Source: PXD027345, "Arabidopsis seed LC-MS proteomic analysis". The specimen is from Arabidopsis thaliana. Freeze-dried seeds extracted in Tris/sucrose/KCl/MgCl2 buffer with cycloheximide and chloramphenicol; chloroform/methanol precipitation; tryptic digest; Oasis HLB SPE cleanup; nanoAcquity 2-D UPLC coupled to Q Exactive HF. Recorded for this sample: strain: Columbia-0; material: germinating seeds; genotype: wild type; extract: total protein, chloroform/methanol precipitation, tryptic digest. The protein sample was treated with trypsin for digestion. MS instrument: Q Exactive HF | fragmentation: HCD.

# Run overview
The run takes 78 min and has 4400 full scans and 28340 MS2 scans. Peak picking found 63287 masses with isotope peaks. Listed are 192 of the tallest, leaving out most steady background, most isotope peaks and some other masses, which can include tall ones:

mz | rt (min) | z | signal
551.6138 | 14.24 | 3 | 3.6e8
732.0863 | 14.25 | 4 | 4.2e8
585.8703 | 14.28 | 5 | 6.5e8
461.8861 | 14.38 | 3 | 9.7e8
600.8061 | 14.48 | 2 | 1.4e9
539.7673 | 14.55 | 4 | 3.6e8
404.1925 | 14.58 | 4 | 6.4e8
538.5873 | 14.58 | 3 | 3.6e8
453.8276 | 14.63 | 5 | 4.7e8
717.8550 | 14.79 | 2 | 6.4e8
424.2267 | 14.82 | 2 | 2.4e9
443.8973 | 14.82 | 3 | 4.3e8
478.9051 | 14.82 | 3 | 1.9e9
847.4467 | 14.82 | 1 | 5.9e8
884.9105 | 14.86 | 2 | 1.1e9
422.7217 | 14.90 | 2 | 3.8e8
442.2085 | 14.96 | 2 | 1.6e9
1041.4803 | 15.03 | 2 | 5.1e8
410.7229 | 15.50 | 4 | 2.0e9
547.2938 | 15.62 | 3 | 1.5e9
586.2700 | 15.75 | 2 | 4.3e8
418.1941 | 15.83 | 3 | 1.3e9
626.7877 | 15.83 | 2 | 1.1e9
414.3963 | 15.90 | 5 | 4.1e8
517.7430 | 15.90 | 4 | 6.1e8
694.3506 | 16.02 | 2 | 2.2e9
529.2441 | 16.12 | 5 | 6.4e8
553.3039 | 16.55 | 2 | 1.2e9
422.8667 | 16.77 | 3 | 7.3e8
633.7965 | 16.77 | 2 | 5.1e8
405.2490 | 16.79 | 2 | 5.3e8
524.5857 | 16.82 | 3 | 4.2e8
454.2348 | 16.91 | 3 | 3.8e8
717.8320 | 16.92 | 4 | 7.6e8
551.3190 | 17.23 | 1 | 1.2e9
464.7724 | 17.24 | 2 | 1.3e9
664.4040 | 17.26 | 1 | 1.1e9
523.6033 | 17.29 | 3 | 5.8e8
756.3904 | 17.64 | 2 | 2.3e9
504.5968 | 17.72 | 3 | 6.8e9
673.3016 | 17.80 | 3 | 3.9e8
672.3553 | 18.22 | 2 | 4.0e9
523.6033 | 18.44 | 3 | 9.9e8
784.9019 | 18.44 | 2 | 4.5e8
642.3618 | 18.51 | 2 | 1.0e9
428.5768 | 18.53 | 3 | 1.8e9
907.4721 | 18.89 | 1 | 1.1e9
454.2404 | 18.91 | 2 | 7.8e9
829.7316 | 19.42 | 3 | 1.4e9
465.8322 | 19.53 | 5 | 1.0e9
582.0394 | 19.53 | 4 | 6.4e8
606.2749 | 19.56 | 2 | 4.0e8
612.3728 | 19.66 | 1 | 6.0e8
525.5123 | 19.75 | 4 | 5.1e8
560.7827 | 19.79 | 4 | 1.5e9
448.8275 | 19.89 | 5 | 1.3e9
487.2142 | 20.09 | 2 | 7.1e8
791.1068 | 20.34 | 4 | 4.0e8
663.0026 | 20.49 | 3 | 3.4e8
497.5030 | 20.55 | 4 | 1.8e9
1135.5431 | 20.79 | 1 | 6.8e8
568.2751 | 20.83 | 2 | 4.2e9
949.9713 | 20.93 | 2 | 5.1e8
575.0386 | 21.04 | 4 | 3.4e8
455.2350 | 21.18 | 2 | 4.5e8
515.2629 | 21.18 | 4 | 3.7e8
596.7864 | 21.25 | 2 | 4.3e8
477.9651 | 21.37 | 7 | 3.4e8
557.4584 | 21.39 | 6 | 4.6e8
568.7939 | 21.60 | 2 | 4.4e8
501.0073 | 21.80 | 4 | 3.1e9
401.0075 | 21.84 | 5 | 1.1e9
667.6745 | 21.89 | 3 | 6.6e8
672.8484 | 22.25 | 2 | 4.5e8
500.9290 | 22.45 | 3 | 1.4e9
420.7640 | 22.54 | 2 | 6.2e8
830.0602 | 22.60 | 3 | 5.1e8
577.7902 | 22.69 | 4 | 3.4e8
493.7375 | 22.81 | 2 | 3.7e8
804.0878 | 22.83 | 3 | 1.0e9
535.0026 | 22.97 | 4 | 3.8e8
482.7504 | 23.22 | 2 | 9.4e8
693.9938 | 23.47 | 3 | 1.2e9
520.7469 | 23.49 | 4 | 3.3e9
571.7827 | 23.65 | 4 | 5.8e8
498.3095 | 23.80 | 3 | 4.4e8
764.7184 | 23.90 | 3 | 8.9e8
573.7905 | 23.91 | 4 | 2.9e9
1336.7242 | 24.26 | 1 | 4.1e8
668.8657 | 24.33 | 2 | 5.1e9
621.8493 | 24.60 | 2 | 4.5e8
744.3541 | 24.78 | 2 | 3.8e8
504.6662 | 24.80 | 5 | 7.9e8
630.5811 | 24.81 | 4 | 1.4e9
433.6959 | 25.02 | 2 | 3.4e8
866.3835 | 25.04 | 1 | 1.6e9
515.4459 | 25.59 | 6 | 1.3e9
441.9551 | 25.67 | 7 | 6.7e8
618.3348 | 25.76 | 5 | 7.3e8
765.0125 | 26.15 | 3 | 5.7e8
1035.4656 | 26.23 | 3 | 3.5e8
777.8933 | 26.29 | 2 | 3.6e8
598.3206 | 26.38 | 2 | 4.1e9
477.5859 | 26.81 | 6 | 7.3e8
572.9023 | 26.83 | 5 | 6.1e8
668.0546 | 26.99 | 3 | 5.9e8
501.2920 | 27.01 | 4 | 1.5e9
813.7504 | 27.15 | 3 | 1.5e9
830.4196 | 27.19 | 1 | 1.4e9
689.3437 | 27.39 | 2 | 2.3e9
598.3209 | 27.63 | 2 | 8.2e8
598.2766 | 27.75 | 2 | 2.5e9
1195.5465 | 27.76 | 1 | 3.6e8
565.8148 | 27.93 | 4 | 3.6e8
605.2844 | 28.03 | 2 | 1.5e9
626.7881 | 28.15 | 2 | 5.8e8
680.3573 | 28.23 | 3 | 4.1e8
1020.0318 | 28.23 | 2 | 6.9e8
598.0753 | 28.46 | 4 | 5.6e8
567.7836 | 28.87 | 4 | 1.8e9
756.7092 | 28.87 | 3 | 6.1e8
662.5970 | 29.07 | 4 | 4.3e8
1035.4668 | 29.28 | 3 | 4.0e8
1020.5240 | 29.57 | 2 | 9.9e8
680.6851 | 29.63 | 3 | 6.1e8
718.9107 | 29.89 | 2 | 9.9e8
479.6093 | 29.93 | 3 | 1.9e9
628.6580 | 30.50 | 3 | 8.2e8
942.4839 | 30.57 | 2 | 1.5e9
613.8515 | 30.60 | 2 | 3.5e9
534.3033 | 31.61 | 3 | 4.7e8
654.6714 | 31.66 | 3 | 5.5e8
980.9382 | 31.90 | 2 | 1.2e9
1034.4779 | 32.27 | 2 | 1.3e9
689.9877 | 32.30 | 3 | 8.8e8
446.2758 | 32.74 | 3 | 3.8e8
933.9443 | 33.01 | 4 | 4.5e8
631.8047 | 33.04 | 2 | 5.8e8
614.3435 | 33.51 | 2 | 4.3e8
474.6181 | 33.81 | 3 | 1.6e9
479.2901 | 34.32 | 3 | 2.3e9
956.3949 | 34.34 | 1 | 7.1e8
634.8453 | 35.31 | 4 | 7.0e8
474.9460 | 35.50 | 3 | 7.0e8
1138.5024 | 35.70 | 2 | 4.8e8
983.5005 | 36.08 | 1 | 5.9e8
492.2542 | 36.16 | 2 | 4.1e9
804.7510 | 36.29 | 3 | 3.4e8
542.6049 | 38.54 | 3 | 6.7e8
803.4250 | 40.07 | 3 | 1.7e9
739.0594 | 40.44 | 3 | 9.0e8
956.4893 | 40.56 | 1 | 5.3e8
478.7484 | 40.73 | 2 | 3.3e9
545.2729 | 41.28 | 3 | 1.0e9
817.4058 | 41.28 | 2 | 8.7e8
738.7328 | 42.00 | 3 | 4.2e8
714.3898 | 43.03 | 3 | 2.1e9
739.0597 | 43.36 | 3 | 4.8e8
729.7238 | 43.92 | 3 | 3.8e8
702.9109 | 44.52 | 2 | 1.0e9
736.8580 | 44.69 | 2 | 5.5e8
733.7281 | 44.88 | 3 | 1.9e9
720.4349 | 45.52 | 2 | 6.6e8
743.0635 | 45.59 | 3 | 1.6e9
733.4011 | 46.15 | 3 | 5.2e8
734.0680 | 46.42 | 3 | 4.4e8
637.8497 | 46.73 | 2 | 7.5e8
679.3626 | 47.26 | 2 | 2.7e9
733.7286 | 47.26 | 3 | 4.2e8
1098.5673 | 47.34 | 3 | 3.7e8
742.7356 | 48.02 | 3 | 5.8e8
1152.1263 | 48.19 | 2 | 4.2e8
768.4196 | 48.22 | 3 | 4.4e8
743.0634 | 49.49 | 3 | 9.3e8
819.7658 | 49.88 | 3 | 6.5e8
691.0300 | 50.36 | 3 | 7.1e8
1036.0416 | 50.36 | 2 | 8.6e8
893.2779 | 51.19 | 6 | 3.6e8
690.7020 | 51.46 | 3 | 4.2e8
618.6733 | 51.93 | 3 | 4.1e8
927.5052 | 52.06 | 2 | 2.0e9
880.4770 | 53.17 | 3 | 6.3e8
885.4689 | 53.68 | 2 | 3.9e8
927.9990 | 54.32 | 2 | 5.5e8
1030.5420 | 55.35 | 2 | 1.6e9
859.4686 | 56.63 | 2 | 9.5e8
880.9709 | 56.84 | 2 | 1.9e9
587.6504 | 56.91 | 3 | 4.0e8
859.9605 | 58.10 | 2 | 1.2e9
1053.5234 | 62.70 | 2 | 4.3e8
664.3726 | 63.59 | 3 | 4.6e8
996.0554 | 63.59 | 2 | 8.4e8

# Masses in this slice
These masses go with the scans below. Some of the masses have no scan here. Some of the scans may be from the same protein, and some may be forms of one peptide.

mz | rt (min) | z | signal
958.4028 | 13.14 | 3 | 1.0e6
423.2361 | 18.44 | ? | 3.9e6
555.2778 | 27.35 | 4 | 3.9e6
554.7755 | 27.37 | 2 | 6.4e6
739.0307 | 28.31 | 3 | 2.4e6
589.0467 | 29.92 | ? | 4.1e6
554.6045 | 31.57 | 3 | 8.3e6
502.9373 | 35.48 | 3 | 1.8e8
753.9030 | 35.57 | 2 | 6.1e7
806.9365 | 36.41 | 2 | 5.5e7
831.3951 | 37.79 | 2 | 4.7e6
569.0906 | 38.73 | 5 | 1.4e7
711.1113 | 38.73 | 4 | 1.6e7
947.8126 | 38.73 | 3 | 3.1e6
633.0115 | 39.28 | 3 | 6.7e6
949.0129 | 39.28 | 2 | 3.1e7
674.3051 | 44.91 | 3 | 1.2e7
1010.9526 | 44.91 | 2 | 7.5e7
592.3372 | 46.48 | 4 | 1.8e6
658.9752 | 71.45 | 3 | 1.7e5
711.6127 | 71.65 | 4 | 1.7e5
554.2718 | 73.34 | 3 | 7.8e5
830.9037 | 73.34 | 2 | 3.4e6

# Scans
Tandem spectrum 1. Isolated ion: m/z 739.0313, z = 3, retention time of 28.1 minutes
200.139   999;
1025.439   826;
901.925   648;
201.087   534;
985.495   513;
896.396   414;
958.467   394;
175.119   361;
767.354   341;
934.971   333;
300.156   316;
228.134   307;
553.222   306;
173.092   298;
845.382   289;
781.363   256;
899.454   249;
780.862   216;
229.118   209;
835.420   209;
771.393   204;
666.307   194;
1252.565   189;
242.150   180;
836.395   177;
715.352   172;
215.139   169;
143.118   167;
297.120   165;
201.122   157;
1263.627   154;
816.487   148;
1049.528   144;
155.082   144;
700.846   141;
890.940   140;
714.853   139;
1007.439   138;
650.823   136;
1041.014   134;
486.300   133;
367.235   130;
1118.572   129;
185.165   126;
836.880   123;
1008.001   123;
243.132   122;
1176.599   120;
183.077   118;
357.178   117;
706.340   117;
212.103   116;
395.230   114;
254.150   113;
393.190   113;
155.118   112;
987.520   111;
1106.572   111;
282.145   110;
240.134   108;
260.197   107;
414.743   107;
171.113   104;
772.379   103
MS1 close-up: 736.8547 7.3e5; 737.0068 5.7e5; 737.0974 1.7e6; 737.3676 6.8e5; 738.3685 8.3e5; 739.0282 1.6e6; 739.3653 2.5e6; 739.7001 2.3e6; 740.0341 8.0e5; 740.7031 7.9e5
Top candidate: EAVILEC[Carbamidomethyl]HSC[Carbamidomethyl]AEGEIEKLK
P(correct): 0.99
Lower-ranked matches: nothing close
Fragment annotation:
- 173.092: a2
- 183.077: b2-18
- 201.087: b2
- 260.197: y2
- 282.145: b3-18
- 300.156: b3
- 395.230: b4-18
- 700.846: y12^2+
- 780.862: y13^2+
- 781.363: y13^2+ isotope
- 816.487: y7
- 845.382: y14^2+
- 901.925: y15^2+
- 958.467: y16^2+
- 1008.001: y17^2+
- 1176.599: y10
- 1263.627: y11

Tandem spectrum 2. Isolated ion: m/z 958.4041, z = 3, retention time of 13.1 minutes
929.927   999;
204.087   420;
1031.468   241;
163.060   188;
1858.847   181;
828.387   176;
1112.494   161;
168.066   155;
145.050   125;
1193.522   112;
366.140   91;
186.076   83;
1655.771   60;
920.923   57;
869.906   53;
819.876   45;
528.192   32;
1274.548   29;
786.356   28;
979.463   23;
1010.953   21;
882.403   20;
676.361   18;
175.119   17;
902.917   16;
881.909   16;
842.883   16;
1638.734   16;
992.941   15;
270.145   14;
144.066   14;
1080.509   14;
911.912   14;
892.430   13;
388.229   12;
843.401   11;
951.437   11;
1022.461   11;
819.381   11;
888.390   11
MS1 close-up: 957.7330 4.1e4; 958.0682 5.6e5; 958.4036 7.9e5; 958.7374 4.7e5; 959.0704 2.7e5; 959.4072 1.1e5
Top candidate: SSISSN[Glycan:HexNAc2Hex5]TSSEC[Carbamidomethyl]KNVR with an M+1 precursor
P(correct): 0.90
Lower-ranked matches: nothing close
Fragment annotation:
- 144.066: ox HexNAc fragment
- 168.066: ox HexNAc-2H2O
- 175.119: y1
- 186.076: ox HexNAc-H2O
- 204.087: ox HexNAc
- 270.145: b3-18
- 366.140: ox HexHexNAc
- 388.229: y3
- 528.192: ox Hex2HexNAc
- 676.361: y5
- 828.387: Y0^2+
- 892.430: y7
- 929.927: Y1^2+
- 979.463: y8
- 1031.468: Y2^2+
- 1080.509: y9
- 1112.494: Y3^2+
- 1193.522: Y4^2+
- 1274.548: Y5^2+
- 1655.771: Y0
- 1858.847: Y1

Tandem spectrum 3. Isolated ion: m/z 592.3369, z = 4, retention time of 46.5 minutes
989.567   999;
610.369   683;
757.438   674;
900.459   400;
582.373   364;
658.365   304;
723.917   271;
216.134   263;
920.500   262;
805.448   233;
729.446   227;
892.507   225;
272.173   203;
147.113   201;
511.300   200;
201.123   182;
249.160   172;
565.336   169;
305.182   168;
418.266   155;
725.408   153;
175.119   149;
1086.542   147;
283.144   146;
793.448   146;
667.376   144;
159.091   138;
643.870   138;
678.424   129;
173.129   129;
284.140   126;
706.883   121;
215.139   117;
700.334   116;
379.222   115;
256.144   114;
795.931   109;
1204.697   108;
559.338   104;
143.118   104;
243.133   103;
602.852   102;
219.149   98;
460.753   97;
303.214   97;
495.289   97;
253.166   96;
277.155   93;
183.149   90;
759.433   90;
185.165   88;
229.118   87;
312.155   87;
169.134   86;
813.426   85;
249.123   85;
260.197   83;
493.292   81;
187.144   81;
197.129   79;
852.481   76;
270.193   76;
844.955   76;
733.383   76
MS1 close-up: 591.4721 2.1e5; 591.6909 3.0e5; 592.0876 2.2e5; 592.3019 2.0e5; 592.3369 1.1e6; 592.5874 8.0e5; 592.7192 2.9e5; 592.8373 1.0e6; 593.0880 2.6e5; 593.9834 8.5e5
Top candidate: LRPGSVFYLQ[Deamidated]SKPVDIFLGTK
P(correct): 0.99
Lower-ranked matches: nothing close
Fragment annotation:
- 147.113: y1
- 169.134: internal-PV-28
- 175.119: b3-18^2+
- 197.129: internal-PV
- 201.123: y4-17^2+
- 215.139: internal-LQ[Deamidated]-28
- 216.134: internal-SK
- 229.118: internal-DI
- 243.133: internal-LQ[Deamidated]
- 249.160: internal-YL-28
- 253.166: b2-17
- 270.193: b2
- 277.155: internal-YL
- 305.182: y3
- 312.155: internal-PVD
- 379.222: b7^2+
- 418.266: y4
- 460.753: b8^2+
- 493.292: b5-18
- 495.289: y9^2+
- 511.300: b5
- 559.338: y10^2+
- 565.336: y5
- 582.373: a6
- 602.852: y11^2+
- 610.369: b6
- 658.365: y12-18^2+
- 667.376: y12^2+
- 678.424: y6
- 723.917: y13^2+
- 729.446: a7
- 757.438: b7
- 793.448: y7
- 805.448: y14^2+
- 844.955: b15^2+
- 892.507: a8
- 920.500: b8
- 989.567: y9
- 1204.697: y11

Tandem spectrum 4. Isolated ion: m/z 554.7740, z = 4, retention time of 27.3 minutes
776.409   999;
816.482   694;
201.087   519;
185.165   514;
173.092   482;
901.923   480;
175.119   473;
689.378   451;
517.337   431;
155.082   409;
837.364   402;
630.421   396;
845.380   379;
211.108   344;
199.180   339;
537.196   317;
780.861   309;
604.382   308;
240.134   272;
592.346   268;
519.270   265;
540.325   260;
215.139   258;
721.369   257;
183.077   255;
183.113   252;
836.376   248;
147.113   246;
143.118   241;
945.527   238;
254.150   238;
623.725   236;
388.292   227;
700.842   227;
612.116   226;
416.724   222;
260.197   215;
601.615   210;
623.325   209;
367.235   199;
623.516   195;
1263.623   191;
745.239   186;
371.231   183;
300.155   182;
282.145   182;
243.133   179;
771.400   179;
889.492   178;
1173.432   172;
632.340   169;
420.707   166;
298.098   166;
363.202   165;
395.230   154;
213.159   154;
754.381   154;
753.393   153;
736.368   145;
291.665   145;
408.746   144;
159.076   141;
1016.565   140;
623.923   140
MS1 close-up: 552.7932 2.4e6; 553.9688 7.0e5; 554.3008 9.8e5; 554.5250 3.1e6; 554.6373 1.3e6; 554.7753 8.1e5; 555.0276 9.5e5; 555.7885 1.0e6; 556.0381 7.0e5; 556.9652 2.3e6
Top candidate: EAVILEC[Carbamidomethyl]HSC[Carbamidomethyl]AEGEIEKLK with an M+1 precursor
P(correct): 0.99
Lower-ranked matches: nothing close
Fragment annotation:
- 147.113: y1
- 173.092: a2
- 183.077: b2-18
- 201.087: b2
- 260.197: y2
- 282.145: b3-18
- 300.155: b3
- 371.231: y6-18^2+
- 388.292: y3
- 395.230: b4-18
- 408.746: y7^2+
- 517.337: y4
- 601.615: y15^3+
- 630.421: y5
- 700.842: y12^2+
- 780.861: y13^2+
- 816.482: y7
- 836.376: y14-18^2+
- 845.380: y14^2+
- 901.923: y15^2+
- 945.527: y8
- 1016.565: y9
- 1263.623: y11

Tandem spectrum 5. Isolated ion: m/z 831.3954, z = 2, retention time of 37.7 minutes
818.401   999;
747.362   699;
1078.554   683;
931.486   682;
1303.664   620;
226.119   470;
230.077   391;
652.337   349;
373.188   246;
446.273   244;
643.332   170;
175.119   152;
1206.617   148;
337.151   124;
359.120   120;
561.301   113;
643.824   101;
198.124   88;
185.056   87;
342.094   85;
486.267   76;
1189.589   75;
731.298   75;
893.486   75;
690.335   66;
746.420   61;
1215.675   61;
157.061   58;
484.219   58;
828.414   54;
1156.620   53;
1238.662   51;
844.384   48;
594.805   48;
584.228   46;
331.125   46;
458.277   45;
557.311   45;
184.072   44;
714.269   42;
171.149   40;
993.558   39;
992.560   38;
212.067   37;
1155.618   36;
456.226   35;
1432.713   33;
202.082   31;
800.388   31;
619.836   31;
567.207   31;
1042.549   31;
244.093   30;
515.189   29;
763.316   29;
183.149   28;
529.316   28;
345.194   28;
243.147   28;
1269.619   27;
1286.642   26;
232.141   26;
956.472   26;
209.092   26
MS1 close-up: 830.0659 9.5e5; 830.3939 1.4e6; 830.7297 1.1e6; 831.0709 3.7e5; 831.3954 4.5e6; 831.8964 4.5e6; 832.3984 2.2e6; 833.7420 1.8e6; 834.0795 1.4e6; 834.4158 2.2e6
Top candidate: NN[Deamidated]EPQFLAGEDSALR
P(correct): 0.70
Lower-ranked matches: N[Deamidated]NEPQFLAGEDSALR, probability 0.25
Too few site-determining ions to place the modification firmly.
Fragment annotation (first sequence):
- 175.119: y1
- 198.124: internal-PQ-28
- 202.082: a2
- 212.067: b2-18
- 226.119: internal-PQ
- 230.077: b2
- 331.125: a3
- 342.094: b3-17
- 359.120: b3
- 373.188: internal-PQF
- 446.273: y4
- 557.311: internal-PQFLA
- 561.301: y5
- 567.207: b5-17
- 584.228: b5
- 594.805: y11-18^2+
- 643.332: y12-18^2+
- 643.824: y12-17^2+
- 652.337: y12^2+
- 714.269: b6-17
- 731.298: b6
- 747.362: y7
- 800.388: y8-18
- 818.401: y8
- 844.384: b7
- 931.486: y9
- 1078.554: y10
- 1189.589: y11-17
- 1206.617: y11
- 1286.642: y12-17
- 1303.664: y12
- 1432.713: y13

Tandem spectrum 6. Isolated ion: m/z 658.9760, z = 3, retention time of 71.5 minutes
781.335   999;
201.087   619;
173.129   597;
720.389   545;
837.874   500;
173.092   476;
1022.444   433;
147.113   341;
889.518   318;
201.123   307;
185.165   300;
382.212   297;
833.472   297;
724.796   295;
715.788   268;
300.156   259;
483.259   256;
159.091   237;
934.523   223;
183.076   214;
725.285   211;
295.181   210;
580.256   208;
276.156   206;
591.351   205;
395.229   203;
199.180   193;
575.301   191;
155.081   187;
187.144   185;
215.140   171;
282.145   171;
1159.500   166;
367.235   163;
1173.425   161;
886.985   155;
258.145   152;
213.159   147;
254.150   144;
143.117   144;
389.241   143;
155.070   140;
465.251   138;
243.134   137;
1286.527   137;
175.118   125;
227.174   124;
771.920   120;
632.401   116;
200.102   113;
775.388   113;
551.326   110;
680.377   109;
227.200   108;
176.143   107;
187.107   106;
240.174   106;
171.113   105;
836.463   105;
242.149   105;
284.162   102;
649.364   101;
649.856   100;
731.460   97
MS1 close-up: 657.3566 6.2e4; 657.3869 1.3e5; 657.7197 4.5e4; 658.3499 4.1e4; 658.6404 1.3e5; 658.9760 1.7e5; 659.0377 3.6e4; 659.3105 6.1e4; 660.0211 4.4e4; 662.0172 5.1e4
Top candidate: EAVILEC[Carbamidomethyl]HSC[Carbamidomethyl]AEGEIEK with an M+1 precursor
P(correct): 0.99
Lower-ranked matches: nothing close
Fragment annotation:
- 143.117: internal-AV-28
- 147.113: y1
- 171.113: internal-AV
- 173.092: a2
- 183.076: b2-18
- 185.165: internal-VI-28
- 199.180: internal-IL-28
- 201.087: b2
- 213.159: internal-VI
- 215.140: internal-LE-28
- 227.174: internal-IL
- 243.134: internal-LE
- 258.145: y2-18
- 276.156: y2
- 282.145: b3-18
- 300.156: b3
- 389.241: y3
- 395.229: b4-18
- 575.301: y5
- 580.256: y10^2+
- 715.788: y12-18^2+
- 724.796: y12^2+
- 775.388: y7
- 781.335: y13^2+
- 837.874: y14^2+
- 1022.444: y9
- 1159.500: y10

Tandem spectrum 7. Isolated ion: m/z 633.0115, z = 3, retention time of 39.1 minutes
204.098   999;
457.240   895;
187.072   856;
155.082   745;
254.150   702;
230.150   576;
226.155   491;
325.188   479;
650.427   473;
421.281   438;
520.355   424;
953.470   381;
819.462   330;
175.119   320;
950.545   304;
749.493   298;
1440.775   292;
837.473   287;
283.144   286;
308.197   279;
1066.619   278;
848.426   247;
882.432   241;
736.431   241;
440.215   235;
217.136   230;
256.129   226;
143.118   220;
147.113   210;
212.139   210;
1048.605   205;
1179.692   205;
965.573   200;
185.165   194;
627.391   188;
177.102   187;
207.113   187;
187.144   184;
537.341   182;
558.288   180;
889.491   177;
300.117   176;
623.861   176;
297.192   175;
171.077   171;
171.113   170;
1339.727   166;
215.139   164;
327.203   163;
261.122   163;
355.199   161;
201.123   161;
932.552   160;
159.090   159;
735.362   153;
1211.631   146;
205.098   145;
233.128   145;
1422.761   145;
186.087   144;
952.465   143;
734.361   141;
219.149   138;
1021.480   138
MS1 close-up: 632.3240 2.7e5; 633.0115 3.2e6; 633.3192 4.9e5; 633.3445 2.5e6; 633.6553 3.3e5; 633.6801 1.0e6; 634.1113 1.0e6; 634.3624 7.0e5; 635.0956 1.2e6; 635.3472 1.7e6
Top candidate: TKPPLIVSETLC[Carbamidomethyl]TPGVAN
P(correct): 0.99
Lower-ranked matches: nothing close
Fragment annotation:
- 186.087: y2-18
- 187.072: y2-17
- 204.098: y2
- 212.139: b2-18
- 230.150: b2
- 254.150: internal-PGV
- 256.129: internal-TPG
- 308.197: internal-PPL
- 325.188: internal-PGVA
- 327.203: b3
- 355.199: internal-TPGV
- 421.281: internal-PPLI
- 440.215: y5-17
- 457.240: y5
- 537.341: b5
- 558.288: y6
- 650.427: b6
- 749.493: b7
- 889.491: y17-18^2+
- 965.573: b9
- 1048.605: b10-18
- 1066.619: b10
- 1179.692: b11
- 1339.727: b12
- 1422.761: b13-18
- 1440.775: b13

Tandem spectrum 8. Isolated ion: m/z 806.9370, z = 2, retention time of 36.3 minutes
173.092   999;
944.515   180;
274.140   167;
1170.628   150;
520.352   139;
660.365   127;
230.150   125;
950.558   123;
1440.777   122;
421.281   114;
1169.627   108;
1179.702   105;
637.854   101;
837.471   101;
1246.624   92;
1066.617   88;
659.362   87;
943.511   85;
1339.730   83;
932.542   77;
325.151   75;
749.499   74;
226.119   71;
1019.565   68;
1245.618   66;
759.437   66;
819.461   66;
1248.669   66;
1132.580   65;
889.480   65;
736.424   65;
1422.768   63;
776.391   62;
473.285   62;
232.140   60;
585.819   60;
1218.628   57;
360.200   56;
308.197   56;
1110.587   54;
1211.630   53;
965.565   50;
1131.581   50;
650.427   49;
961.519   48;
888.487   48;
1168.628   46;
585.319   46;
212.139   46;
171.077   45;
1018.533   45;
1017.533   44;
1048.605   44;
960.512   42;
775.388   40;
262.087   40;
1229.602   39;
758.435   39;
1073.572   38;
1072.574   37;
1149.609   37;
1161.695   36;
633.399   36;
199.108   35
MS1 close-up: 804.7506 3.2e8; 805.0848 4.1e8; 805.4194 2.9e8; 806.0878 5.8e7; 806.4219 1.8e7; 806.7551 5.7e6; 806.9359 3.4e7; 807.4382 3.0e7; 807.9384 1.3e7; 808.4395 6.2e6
Against scan 7, this peptide measures about 284.15 Da lighter. Shared peaks include scan 7's b2, b6, b7, b9, b10, b11, b12 and b13. Shifted by that mass: that scan's y5 to 173.092 (y2 here), y6 to 274.140 (y3 here).
Top candidate: TKPPLIVSETLC[Carbamidomethyl]TPG
P(correct): 0.99
Lower-ranked matches: nothing close
Fragment annotation:
- 173.092: y2
- 212.139: b2-18
- 230.150: b2
- 274.140: y3
- 308.197: internal-PPL
- 421.281: internal-PPLI
- 520.352: internal-PPLIV
- 633.399: b6-17
- 650.427: b6
- 749.499: b7
- 965.565: b9
- 1048.605: b10-18
- 1066.617: b10
- 1161.695: b11-18
- 1179.702: b11
- 1339.730: b12
- 1422.768: b13-18
- 1440.777: b13

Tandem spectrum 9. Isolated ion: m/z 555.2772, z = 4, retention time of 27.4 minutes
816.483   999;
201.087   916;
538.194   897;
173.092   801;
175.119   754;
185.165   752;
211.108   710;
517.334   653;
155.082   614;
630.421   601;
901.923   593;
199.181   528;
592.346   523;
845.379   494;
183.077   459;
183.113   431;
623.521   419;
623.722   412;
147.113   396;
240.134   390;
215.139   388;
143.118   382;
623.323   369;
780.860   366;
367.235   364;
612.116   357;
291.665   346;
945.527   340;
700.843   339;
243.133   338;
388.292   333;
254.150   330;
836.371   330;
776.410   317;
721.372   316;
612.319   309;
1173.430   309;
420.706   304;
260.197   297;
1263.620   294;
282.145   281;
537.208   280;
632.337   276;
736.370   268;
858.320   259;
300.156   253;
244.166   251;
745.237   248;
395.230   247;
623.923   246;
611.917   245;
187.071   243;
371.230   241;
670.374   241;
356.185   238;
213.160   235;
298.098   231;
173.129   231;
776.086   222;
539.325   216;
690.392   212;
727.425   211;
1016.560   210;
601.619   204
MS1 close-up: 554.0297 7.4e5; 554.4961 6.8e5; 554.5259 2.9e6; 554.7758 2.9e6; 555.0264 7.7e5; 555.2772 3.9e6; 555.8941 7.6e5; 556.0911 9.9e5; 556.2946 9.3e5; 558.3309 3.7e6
Top candidate: EAVILEC[Carbamidomethyl]HSC[Carbamidomethyl]AEGEIEKLK with an M+3 precursor
P(correct): 0.99
Lower-ranked matches: nothing close
Fragment annotation:
- 147.113: y1
- 173.092: a2
- 183.077: b2-18
- 185.165: internal-VI-28
- 187.071: internal-EG
- 201.087: b2
- 213.160: internal-VI
- 215.139: internal-LE-28
- 243.133: internal-LE
- 260.197: y2
- 282.145: b3-18
- 298.098: internal-C[Carbamidomethyl]H
- 300.156: b3
- 371.230: y6-18^2+
- 388.292: y3
- 395.230: b4-18
- 517.334: y4
- 601.619: y15^3+
- 630.421: y5
- 700.843: y12^2+
- 780.860: y13^2+
- 816.483: y7
- 836.371: y14-18^2+
- 845.379: y14^2+
- 901.923: y15^2+
- 945.527: y8
- 1016.560: y9
- 1263.620: y11

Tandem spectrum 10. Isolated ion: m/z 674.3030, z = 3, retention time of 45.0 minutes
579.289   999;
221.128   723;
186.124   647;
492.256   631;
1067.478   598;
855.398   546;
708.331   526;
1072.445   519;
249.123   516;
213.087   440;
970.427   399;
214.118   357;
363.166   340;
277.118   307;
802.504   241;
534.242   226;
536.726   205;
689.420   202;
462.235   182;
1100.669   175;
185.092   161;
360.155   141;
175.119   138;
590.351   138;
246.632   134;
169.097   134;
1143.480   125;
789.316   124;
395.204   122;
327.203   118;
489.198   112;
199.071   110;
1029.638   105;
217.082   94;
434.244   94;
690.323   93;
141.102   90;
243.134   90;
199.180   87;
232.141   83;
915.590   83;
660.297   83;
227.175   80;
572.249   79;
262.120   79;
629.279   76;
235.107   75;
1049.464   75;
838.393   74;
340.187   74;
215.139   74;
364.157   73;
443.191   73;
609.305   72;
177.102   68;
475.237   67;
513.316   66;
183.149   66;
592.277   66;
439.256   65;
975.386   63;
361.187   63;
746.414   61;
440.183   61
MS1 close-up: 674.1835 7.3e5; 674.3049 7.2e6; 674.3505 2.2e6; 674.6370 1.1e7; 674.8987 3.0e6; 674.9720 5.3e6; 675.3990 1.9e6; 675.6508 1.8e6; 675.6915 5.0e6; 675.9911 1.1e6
Top candidate: TFNVFESEPDFESPYGR
P(correct): 0.99
Lower-ranked matches: nothing close
Fragment annotation:
- 175.119: y1
- 185.092: internal-SP
- 199.071: internal-ES-18
- 213.087: internal-PD
- 217.082: internal-ES
- 221.128: a2
- 232.141: y2
- 246.632: y4^2+
- 249.123: b2
- 262.120: internal-FN
- 277.118: internal-FE
- 360.155: internal-PDF
- 361.187: internal-FNV
- 363.166: b3
- 395.204: y3
- 462.235: b4
- 489.198: internal-EPDF
- 492.256: y4
- 534.242: y9^2+
- 579.289: y5
- 592.277: b5-17
- 609.305: b5
- 690.323: y6-18
- 708.331: y6
- 855.398: y7
- 970.427: y8
- 1049.464: y9-18
- 1067.478: y9
Likely also present: NVLLEFYAPWC[Carbamidomethyl]GHC[Carbamidomethyl]QK (3+, m/z 674.65): b2 214.118, b3 327.203, y5 629.279, y6 789.316, y7 975.386, y8 1072.445, y9 1143.480

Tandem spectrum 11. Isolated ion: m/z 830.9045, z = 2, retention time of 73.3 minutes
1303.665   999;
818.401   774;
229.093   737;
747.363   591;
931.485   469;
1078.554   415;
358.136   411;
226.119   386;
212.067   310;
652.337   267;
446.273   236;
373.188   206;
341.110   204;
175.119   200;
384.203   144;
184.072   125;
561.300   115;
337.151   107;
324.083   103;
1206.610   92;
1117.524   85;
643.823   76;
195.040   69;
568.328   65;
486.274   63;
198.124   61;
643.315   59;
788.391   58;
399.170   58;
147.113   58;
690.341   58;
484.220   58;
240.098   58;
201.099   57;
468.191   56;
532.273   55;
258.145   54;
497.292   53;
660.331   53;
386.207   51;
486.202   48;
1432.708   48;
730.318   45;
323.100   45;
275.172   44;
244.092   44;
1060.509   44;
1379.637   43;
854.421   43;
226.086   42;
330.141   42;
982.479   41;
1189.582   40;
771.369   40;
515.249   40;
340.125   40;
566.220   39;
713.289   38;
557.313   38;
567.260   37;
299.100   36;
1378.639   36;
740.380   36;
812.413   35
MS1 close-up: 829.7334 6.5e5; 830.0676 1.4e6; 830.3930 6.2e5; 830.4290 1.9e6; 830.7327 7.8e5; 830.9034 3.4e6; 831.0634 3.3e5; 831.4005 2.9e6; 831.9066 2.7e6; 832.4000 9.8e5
Top candidate: NNEPQFLAGEDSALR
P(correct): 0.99
Lower-ranked matches: nothing close
Fragment annotation:
- 175.119: y1
- 198.124: internal-PQ-28
- 201.099: a2
- 212.067: b2-17
- 226.119: internal-PQ
- 229.093: b2
- 244.092: internal-NE
- 330.141: a3
- 340.125: b3-18
- 341.110: b3-17
- 358.136: b3
- 373.188: internal-PQF
- 446.273: y4
- 486.274: internal-PQFL
- 557.313: internal-PQFLA
- 561.300: y5
- 566.220: b5-17
- 643.823: y12-17^2+
- 652.337: y12^2+
- 690.341: y6
- 713.289: b6-17
- 730.318: b6
- 747.363: y7
- 818.401: y8
- 931.485: y9
- 1078.554: y10
- 1189.582: y11-17
- 1206.610: y11
- 1303.665: y12
- 1432.708: y13
Likely also present: VFHLAGNNQQGGFGGSQQQQEQK (3+, m/z 829.73): y1 147.113, y2 275.172, b3 384.203, y4 532.273, b5 568.328, y5 660.331, y6 788.391, y9 1060.509, y10 1117.524, y13 1378.639

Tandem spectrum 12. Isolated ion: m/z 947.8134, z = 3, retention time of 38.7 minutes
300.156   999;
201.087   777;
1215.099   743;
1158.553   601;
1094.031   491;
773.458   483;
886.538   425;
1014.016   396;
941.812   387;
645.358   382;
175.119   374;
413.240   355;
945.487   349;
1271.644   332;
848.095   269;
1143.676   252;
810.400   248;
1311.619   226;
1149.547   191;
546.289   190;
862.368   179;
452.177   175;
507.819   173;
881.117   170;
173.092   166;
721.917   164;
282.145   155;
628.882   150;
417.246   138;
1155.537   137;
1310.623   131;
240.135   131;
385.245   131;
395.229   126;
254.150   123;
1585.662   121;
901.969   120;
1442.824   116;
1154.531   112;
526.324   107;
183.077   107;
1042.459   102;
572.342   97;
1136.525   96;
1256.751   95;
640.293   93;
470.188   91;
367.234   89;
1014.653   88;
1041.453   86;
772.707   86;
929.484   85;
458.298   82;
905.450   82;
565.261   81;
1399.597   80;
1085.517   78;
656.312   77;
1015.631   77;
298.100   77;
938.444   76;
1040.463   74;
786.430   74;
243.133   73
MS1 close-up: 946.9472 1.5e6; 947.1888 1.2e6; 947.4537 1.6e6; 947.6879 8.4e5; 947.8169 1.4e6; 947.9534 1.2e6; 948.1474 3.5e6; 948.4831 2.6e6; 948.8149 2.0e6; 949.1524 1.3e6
Relative to scan 1, the neutral mass is about 626.35 Da heavier. Recurring here: scan 1's b2 and b3. Shifted by that mass, divided by the ion's charge: scan 1's y2 to 886.538 (y7 here), y7 to 1442.824 (y12 here), y12^2+ to 1014.016 (y17^2+ here), y13^2+ to 1094.031 (y18^2+ here), y14^2+ to 1158.553 (y19^2+ here).
Top candidate: EAVILEC[Carbamidomethyl]HSC[Carbamidomethyl]AEGEIEKLKVEIER
P(correct): 0.99
Lower-ranked matches: nothing close
Fragment annotation:
- 173.092: a2
- 175.119: y1
- 183.077: b2-18
- 201.087: b2
- 243.133: internal-LE
- 282.145: b3-18
- 300.156: b3
- 385.245: a4
- 395.229: b4-18
- 413.240: b4
- 417.246: y3
- 507.819: y8^2+
- 526.324: b5
- 546.289: y4
- 572.342: y9^2+
- 628.882: y10^2+
- 645.358: y5
- 721.917: y12^2+
- 773.458: y6
- 786.430: y13^2+
- 848.095: y21^3+
- 881.117: y22^3+
- 886.538: y7
- 901.969: y15^2+
- 941.812: p-18^3+
- 945.487: y16^2+
- 1014.016: y17^2+
- 1085.517: y18-17^2+
- 1094.031: y18^2+
- 1143.676: y9
- 1149.547: y19-18^2+
- 1158.553: y19^2+
- 1215.099: y20^2+
- 1256.751: y10
- 1271.644: y21^2+
- 1399.597: b12
- 1442.824: y12
- 1585.662: b14

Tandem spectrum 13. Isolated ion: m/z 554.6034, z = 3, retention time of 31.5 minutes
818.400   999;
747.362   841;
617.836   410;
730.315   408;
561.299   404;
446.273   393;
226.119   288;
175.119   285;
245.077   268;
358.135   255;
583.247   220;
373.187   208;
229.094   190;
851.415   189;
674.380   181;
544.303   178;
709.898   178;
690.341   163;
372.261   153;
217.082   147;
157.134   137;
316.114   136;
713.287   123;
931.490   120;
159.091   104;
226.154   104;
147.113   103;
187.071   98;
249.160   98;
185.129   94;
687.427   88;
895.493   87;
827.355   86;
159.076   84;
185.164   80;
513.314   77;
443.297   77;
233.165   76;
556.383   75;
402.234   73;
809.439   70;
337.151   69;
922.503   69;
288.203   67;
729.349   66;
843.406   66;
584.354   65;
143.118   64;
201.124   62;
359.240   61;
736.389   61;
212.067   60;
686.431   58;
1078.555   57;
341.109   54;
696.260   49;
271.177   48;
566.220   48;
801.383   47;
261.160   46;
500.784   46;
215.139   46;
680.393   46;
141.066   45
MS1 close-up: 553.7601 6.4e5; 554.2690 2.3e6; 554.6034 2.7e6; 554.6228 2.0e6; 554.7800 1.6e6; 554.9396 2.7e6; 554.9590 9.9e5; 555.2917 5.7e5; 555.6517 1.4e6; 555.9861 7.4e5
Top candidate: NNEPQFLAGEDSALR with an M+1 precursor
P(correct): 0.99
Lower-ranked matches: nothing close
Fragment annotation:
- 141.066: internal-SA-18
- 157.134: internal-LA-28
- 159.076: internal-SA
- 175.119: y1
- 185.129: internal-LA
- 187.071: internal-GE
- 212.067: b2-17
- 217.082: internal-ED-28
- 226.119: internal-PQ
- 229.094: b2
- 233.165: internal-FL-28
- 245.077: internal-ED
- 261.160: internal-FL
- 271.177: y2-17
- 288.203: y2
- 341.109: b3-17
- 358.135: b3
- 359.240: y3
- 373.187: internal-PQF
- 446.273: y4
- 561.299: y5
- 566.220: b5-17
- 583.247: b5
- 690.341: y6
- 713.287: b6-17
- 729.349: y7-18
- 730.315: b6
- 747.362: y7
- 818.400: y8
- 843.406: b7
- 931.490: y9
- 1078.555: y10

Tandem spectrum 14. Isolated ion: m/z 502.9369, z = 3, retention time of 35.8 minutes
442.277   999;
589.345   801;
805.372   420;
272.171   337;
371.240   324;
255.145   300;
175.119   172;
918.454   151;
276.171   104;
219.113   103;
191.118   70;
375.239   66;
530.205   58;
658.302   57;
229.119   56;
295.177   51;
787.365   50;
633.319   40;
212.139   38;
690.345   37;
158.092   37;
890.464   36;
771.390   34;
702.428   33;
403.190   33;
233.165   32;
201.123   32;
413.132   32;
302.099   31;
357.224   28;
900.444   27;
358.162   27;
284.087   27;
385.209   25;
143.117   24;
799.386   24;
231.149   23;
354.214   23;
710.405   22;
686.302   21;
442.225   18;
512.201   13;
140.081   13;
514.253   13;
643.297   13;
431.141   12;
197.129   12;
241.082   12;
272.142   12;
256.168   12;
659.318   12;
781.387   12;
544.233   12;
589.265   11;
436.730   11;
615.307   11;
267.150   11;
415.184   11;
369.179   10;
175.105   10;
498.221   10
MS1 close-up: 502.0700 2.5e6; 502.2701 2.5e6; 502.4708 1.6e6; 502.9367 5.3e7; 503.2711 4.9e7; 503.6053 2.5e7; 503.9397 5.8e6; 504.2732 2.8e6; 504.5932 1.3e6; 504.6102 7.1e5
Top candidate: FKVEEGDIFAVPR
P(correct): 0.99
Lower-ranked matches: nothing close
Fragment annotation:
- 158.092: y1-17
- 175.119: y1
- 191.118: internal-FA-28
- 197.129: internal-VP
- 201.123: internal-VE-28
- 219.113: internal-FA
- 229.119: internal-VE
- 255.145: y2-17
- 272.171: y2
- 276.171: b2
- 284.087: internal-EGD-18
- 295.177: y5^2+
- 302.099: internal-EGD
- 354.214: y3-17
- 357.224: b3-18
- 358.162: internal-VEE
- 371.240: y3
- 375.239: b3
- 403.190: b7^2+
- 415.184: internal-VEEG
- 431.141: internal-EEGD
- 442.277: y4
- 589.345: y5
- 633.319: b5
- 690.345: b6
- 702.428: y6
- 787.365: b7-18
- 805.372: b7
- 890.464: a8
- 900.444: b8-18
- 918.454: b8

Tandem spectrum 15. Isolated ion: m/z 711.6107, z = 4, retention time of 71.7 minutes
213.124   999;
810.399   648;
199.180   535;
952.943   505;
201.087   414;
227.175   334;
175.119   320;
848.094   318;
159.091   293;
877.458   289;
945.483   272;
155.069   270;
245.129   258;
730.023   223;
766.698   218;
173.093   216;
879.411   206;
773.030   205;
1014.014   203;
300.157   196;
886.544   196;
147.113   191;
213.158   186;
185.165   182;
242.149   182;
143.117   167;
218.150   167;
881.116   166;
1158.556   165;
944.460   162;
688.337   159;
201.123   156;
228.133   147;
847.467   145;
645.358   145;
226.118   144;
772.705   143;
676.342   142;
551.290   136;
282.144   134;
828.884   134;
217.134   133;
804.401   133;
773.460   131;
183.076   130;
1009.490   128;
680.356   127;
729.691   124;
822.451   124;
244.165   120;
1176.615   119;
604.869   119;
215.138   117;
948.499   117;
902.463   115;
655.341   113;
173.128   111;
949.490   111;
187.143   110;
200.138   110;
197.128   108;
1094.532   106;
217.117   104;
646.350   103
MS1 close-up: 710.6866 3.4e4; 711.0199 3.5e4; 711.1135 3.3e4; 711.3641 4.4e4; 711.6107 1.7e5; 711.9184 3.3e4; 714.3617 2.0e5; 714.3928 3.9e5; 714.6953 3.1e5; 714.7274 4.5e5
Top candidate: EAVILEC[Carbamidomethyl]HSC[Carbamidomethyl]AEGEIEKLKVEIER with an M+2 precursor
P(correct): 0.90
Lower-ranked matches: nothing close
Fragment annotation:
- 173.093: a2
- 175.119: y1
- 183.076: b2-18
- 201.087: b2
- 282.144: b3-18
- 300.157: b3
- 645.358: y5
- 676.342: y17^3+
- 729.691: y18^3+
- 730.023: y18^3+ isotope
- 772.705: y19^3+
- 773.460: y6
- 810.399: y20^3+
- 848.094: y21^3+
- 881.116: y22^3+
- 886.544: y7
- 945.483: y16^2+
- 1014.014: y17^2+
- 1158.556: y19^2+

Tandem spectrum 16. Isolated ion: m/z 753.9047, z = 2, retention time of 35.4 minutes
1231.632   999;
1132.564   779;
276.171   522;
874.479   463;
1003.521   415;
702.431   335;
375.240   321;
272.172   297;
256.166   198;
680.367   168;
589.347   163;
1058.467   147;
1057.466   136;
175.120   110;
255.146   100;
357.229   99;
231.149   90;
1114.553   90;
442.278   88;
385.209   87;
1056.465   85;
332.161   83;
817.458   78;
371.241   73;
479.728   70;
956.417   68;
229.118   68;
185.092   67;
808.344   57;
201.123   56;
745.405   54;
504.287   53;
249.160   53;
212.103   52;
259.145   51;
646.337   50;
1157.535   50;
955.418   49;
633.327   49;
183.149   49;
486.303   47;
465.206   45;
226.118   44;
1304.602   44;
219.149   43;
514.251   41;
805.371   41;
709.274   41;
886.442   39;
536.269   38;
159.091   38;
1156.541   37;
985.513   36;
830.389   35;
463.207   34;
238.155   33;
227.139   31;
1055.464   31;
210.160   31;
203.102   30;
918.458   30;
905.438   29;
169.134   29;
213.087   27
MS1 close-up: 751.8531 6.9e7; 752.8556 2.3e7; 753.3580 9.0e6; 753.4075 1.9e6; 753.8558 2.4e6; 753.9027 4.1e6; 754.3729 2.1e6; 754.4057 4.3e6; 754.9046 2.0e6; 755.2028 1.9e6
The same neutral mass as scan 14, in a different charge state and at about the same time. The peaks in common include scan 14's b7, b8, y1, y2, y3, y4, y5 and y6.
Top candidate: FKVEEGDIFAVPR
P(correct): 0.99
Lower-ranked matches: nothing close
Fragment annotation:
- 175.120: y1
- 201.123: internal-VE-28
- 229.118: internal-VE
- 255.146: y2-17
- 259.145: b2-17
- 272.172: y2
- 276.171: b2
- 357.229: b3-18
- 371.241: y3
- 375.240: b3
- 442.278: y4
- 504.287: b4
- 589.347: y5
- 633.327: b5
- 680.367: y12^2+
- 702.431: y6
- 805.371: b7
- 817.458: y7
- 874.479: y8
- 918.458: b8
- 985.513: y9-18
- 1003.521: y9
- 1114.553: y10-18
- 1132.564: y10
- 1231.632: y11

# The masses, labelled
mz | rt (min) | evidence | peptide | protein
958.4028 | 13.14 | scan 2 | SSISSN[Glycan:HexNAc2Hex5]TSSEC[Carbamidomethyl]KNVR with an M+1 precursor | At4g36700
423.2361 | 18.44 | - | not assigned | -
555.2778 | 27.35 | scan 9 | EAVILEC[Carbamidomethyl]HSC[Carbamidomethyl]AEGEIEKLK with an M+3 precursor | At4g36700
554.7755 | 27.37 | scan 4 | EAVILEC[Carbamidomethyl]HSC[Carbamidomethyl]AEGEIEKLK with an M+1 precursor | At4g36700
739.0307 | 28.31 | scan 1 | EAVILEC[Carbamidomethyl]HSC[Carbamidomethyl]AEGEIEKLK | At4g36700
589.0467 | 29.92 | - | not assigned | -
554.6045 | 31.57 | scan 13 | NNEPQFLAGEDSALR with an M+1 precursor | At4g36700
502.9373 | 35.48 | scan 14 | FKVEEGDIFAVPR | At4g36700
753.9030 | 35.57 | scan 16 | FKVEEGDIFAVPR | At4g36700
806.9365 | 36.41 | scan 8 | TKPPLIVSETLC[Carbamidomethyl]TPG | At4g36700
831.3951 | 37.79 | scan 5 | NN[Deamidated]EPQFLAGEDSALR (site uncertain) | At4g36700
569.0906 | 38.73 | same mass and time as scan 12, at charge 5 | EAVILEC[Carbamidomethyl]HSC[Carbamidomethyl]AEGEIEKLKVEIER | At4g36700
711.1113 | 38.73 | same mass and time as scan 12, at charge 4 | EAVILEC[Carbamidomethyl]HSC[Carbamidomethyl]AEGEIEKLKVEIER | At4g36700
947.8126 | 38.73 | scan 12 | EAVILEC[Carbamidomethyl]HSC[Carbamidomethyl]AEGEIEKLKVEIER | At4g36700
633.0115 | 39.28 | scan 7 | TKPPLIVSETLC[Carbamidomethyl]TPGVAN | At4g36700
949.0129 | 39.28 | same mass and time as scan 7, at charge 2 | TKPPLIVSETLC[Carbamidomethyl]TPGVAN | At4g36700
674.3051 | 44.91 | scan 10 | TFNVFESEPDFESPYGR | At4g36700
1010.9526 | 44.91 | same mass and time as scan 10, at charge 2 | TFNVFESEPDFESPYGR | At4g36700
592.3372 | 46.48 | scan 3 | LRPGSVFYLQ[Deamidated]SKPVDIFLGTK | At4g36700
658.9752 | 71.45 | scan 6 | EAVILEC[Carbamidomethyl]HSC[Carbamidomethyl]AEGEIEK with an M+1 precursor | At4g36700
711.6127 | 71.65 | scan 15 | EAVILEC[Carbamidomethyl]HSC[Carbamidomethyl]AEGEIEKLKVEIER with an M+2 precursor | At4g36700
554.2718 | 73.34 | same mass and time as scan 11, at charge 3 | NNEPQFLAGEDSALR | At4g36700
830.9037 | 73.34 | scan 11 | NNEPQFLAGEDSALR | At4g36700

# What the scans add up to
- Scans 1, 2, 3, 4, 5, 6, 7, 8, 9, 10, 11, 12, 13, 14, 15 and 16: 10 peptides of Vicilin-like seed storage protein At4g36700 (At4g36700, F4JQG6). These scans cover residues 133-153, 208-225, 264-280, 336-363, 388-402 and 429-452 of its 522 residues.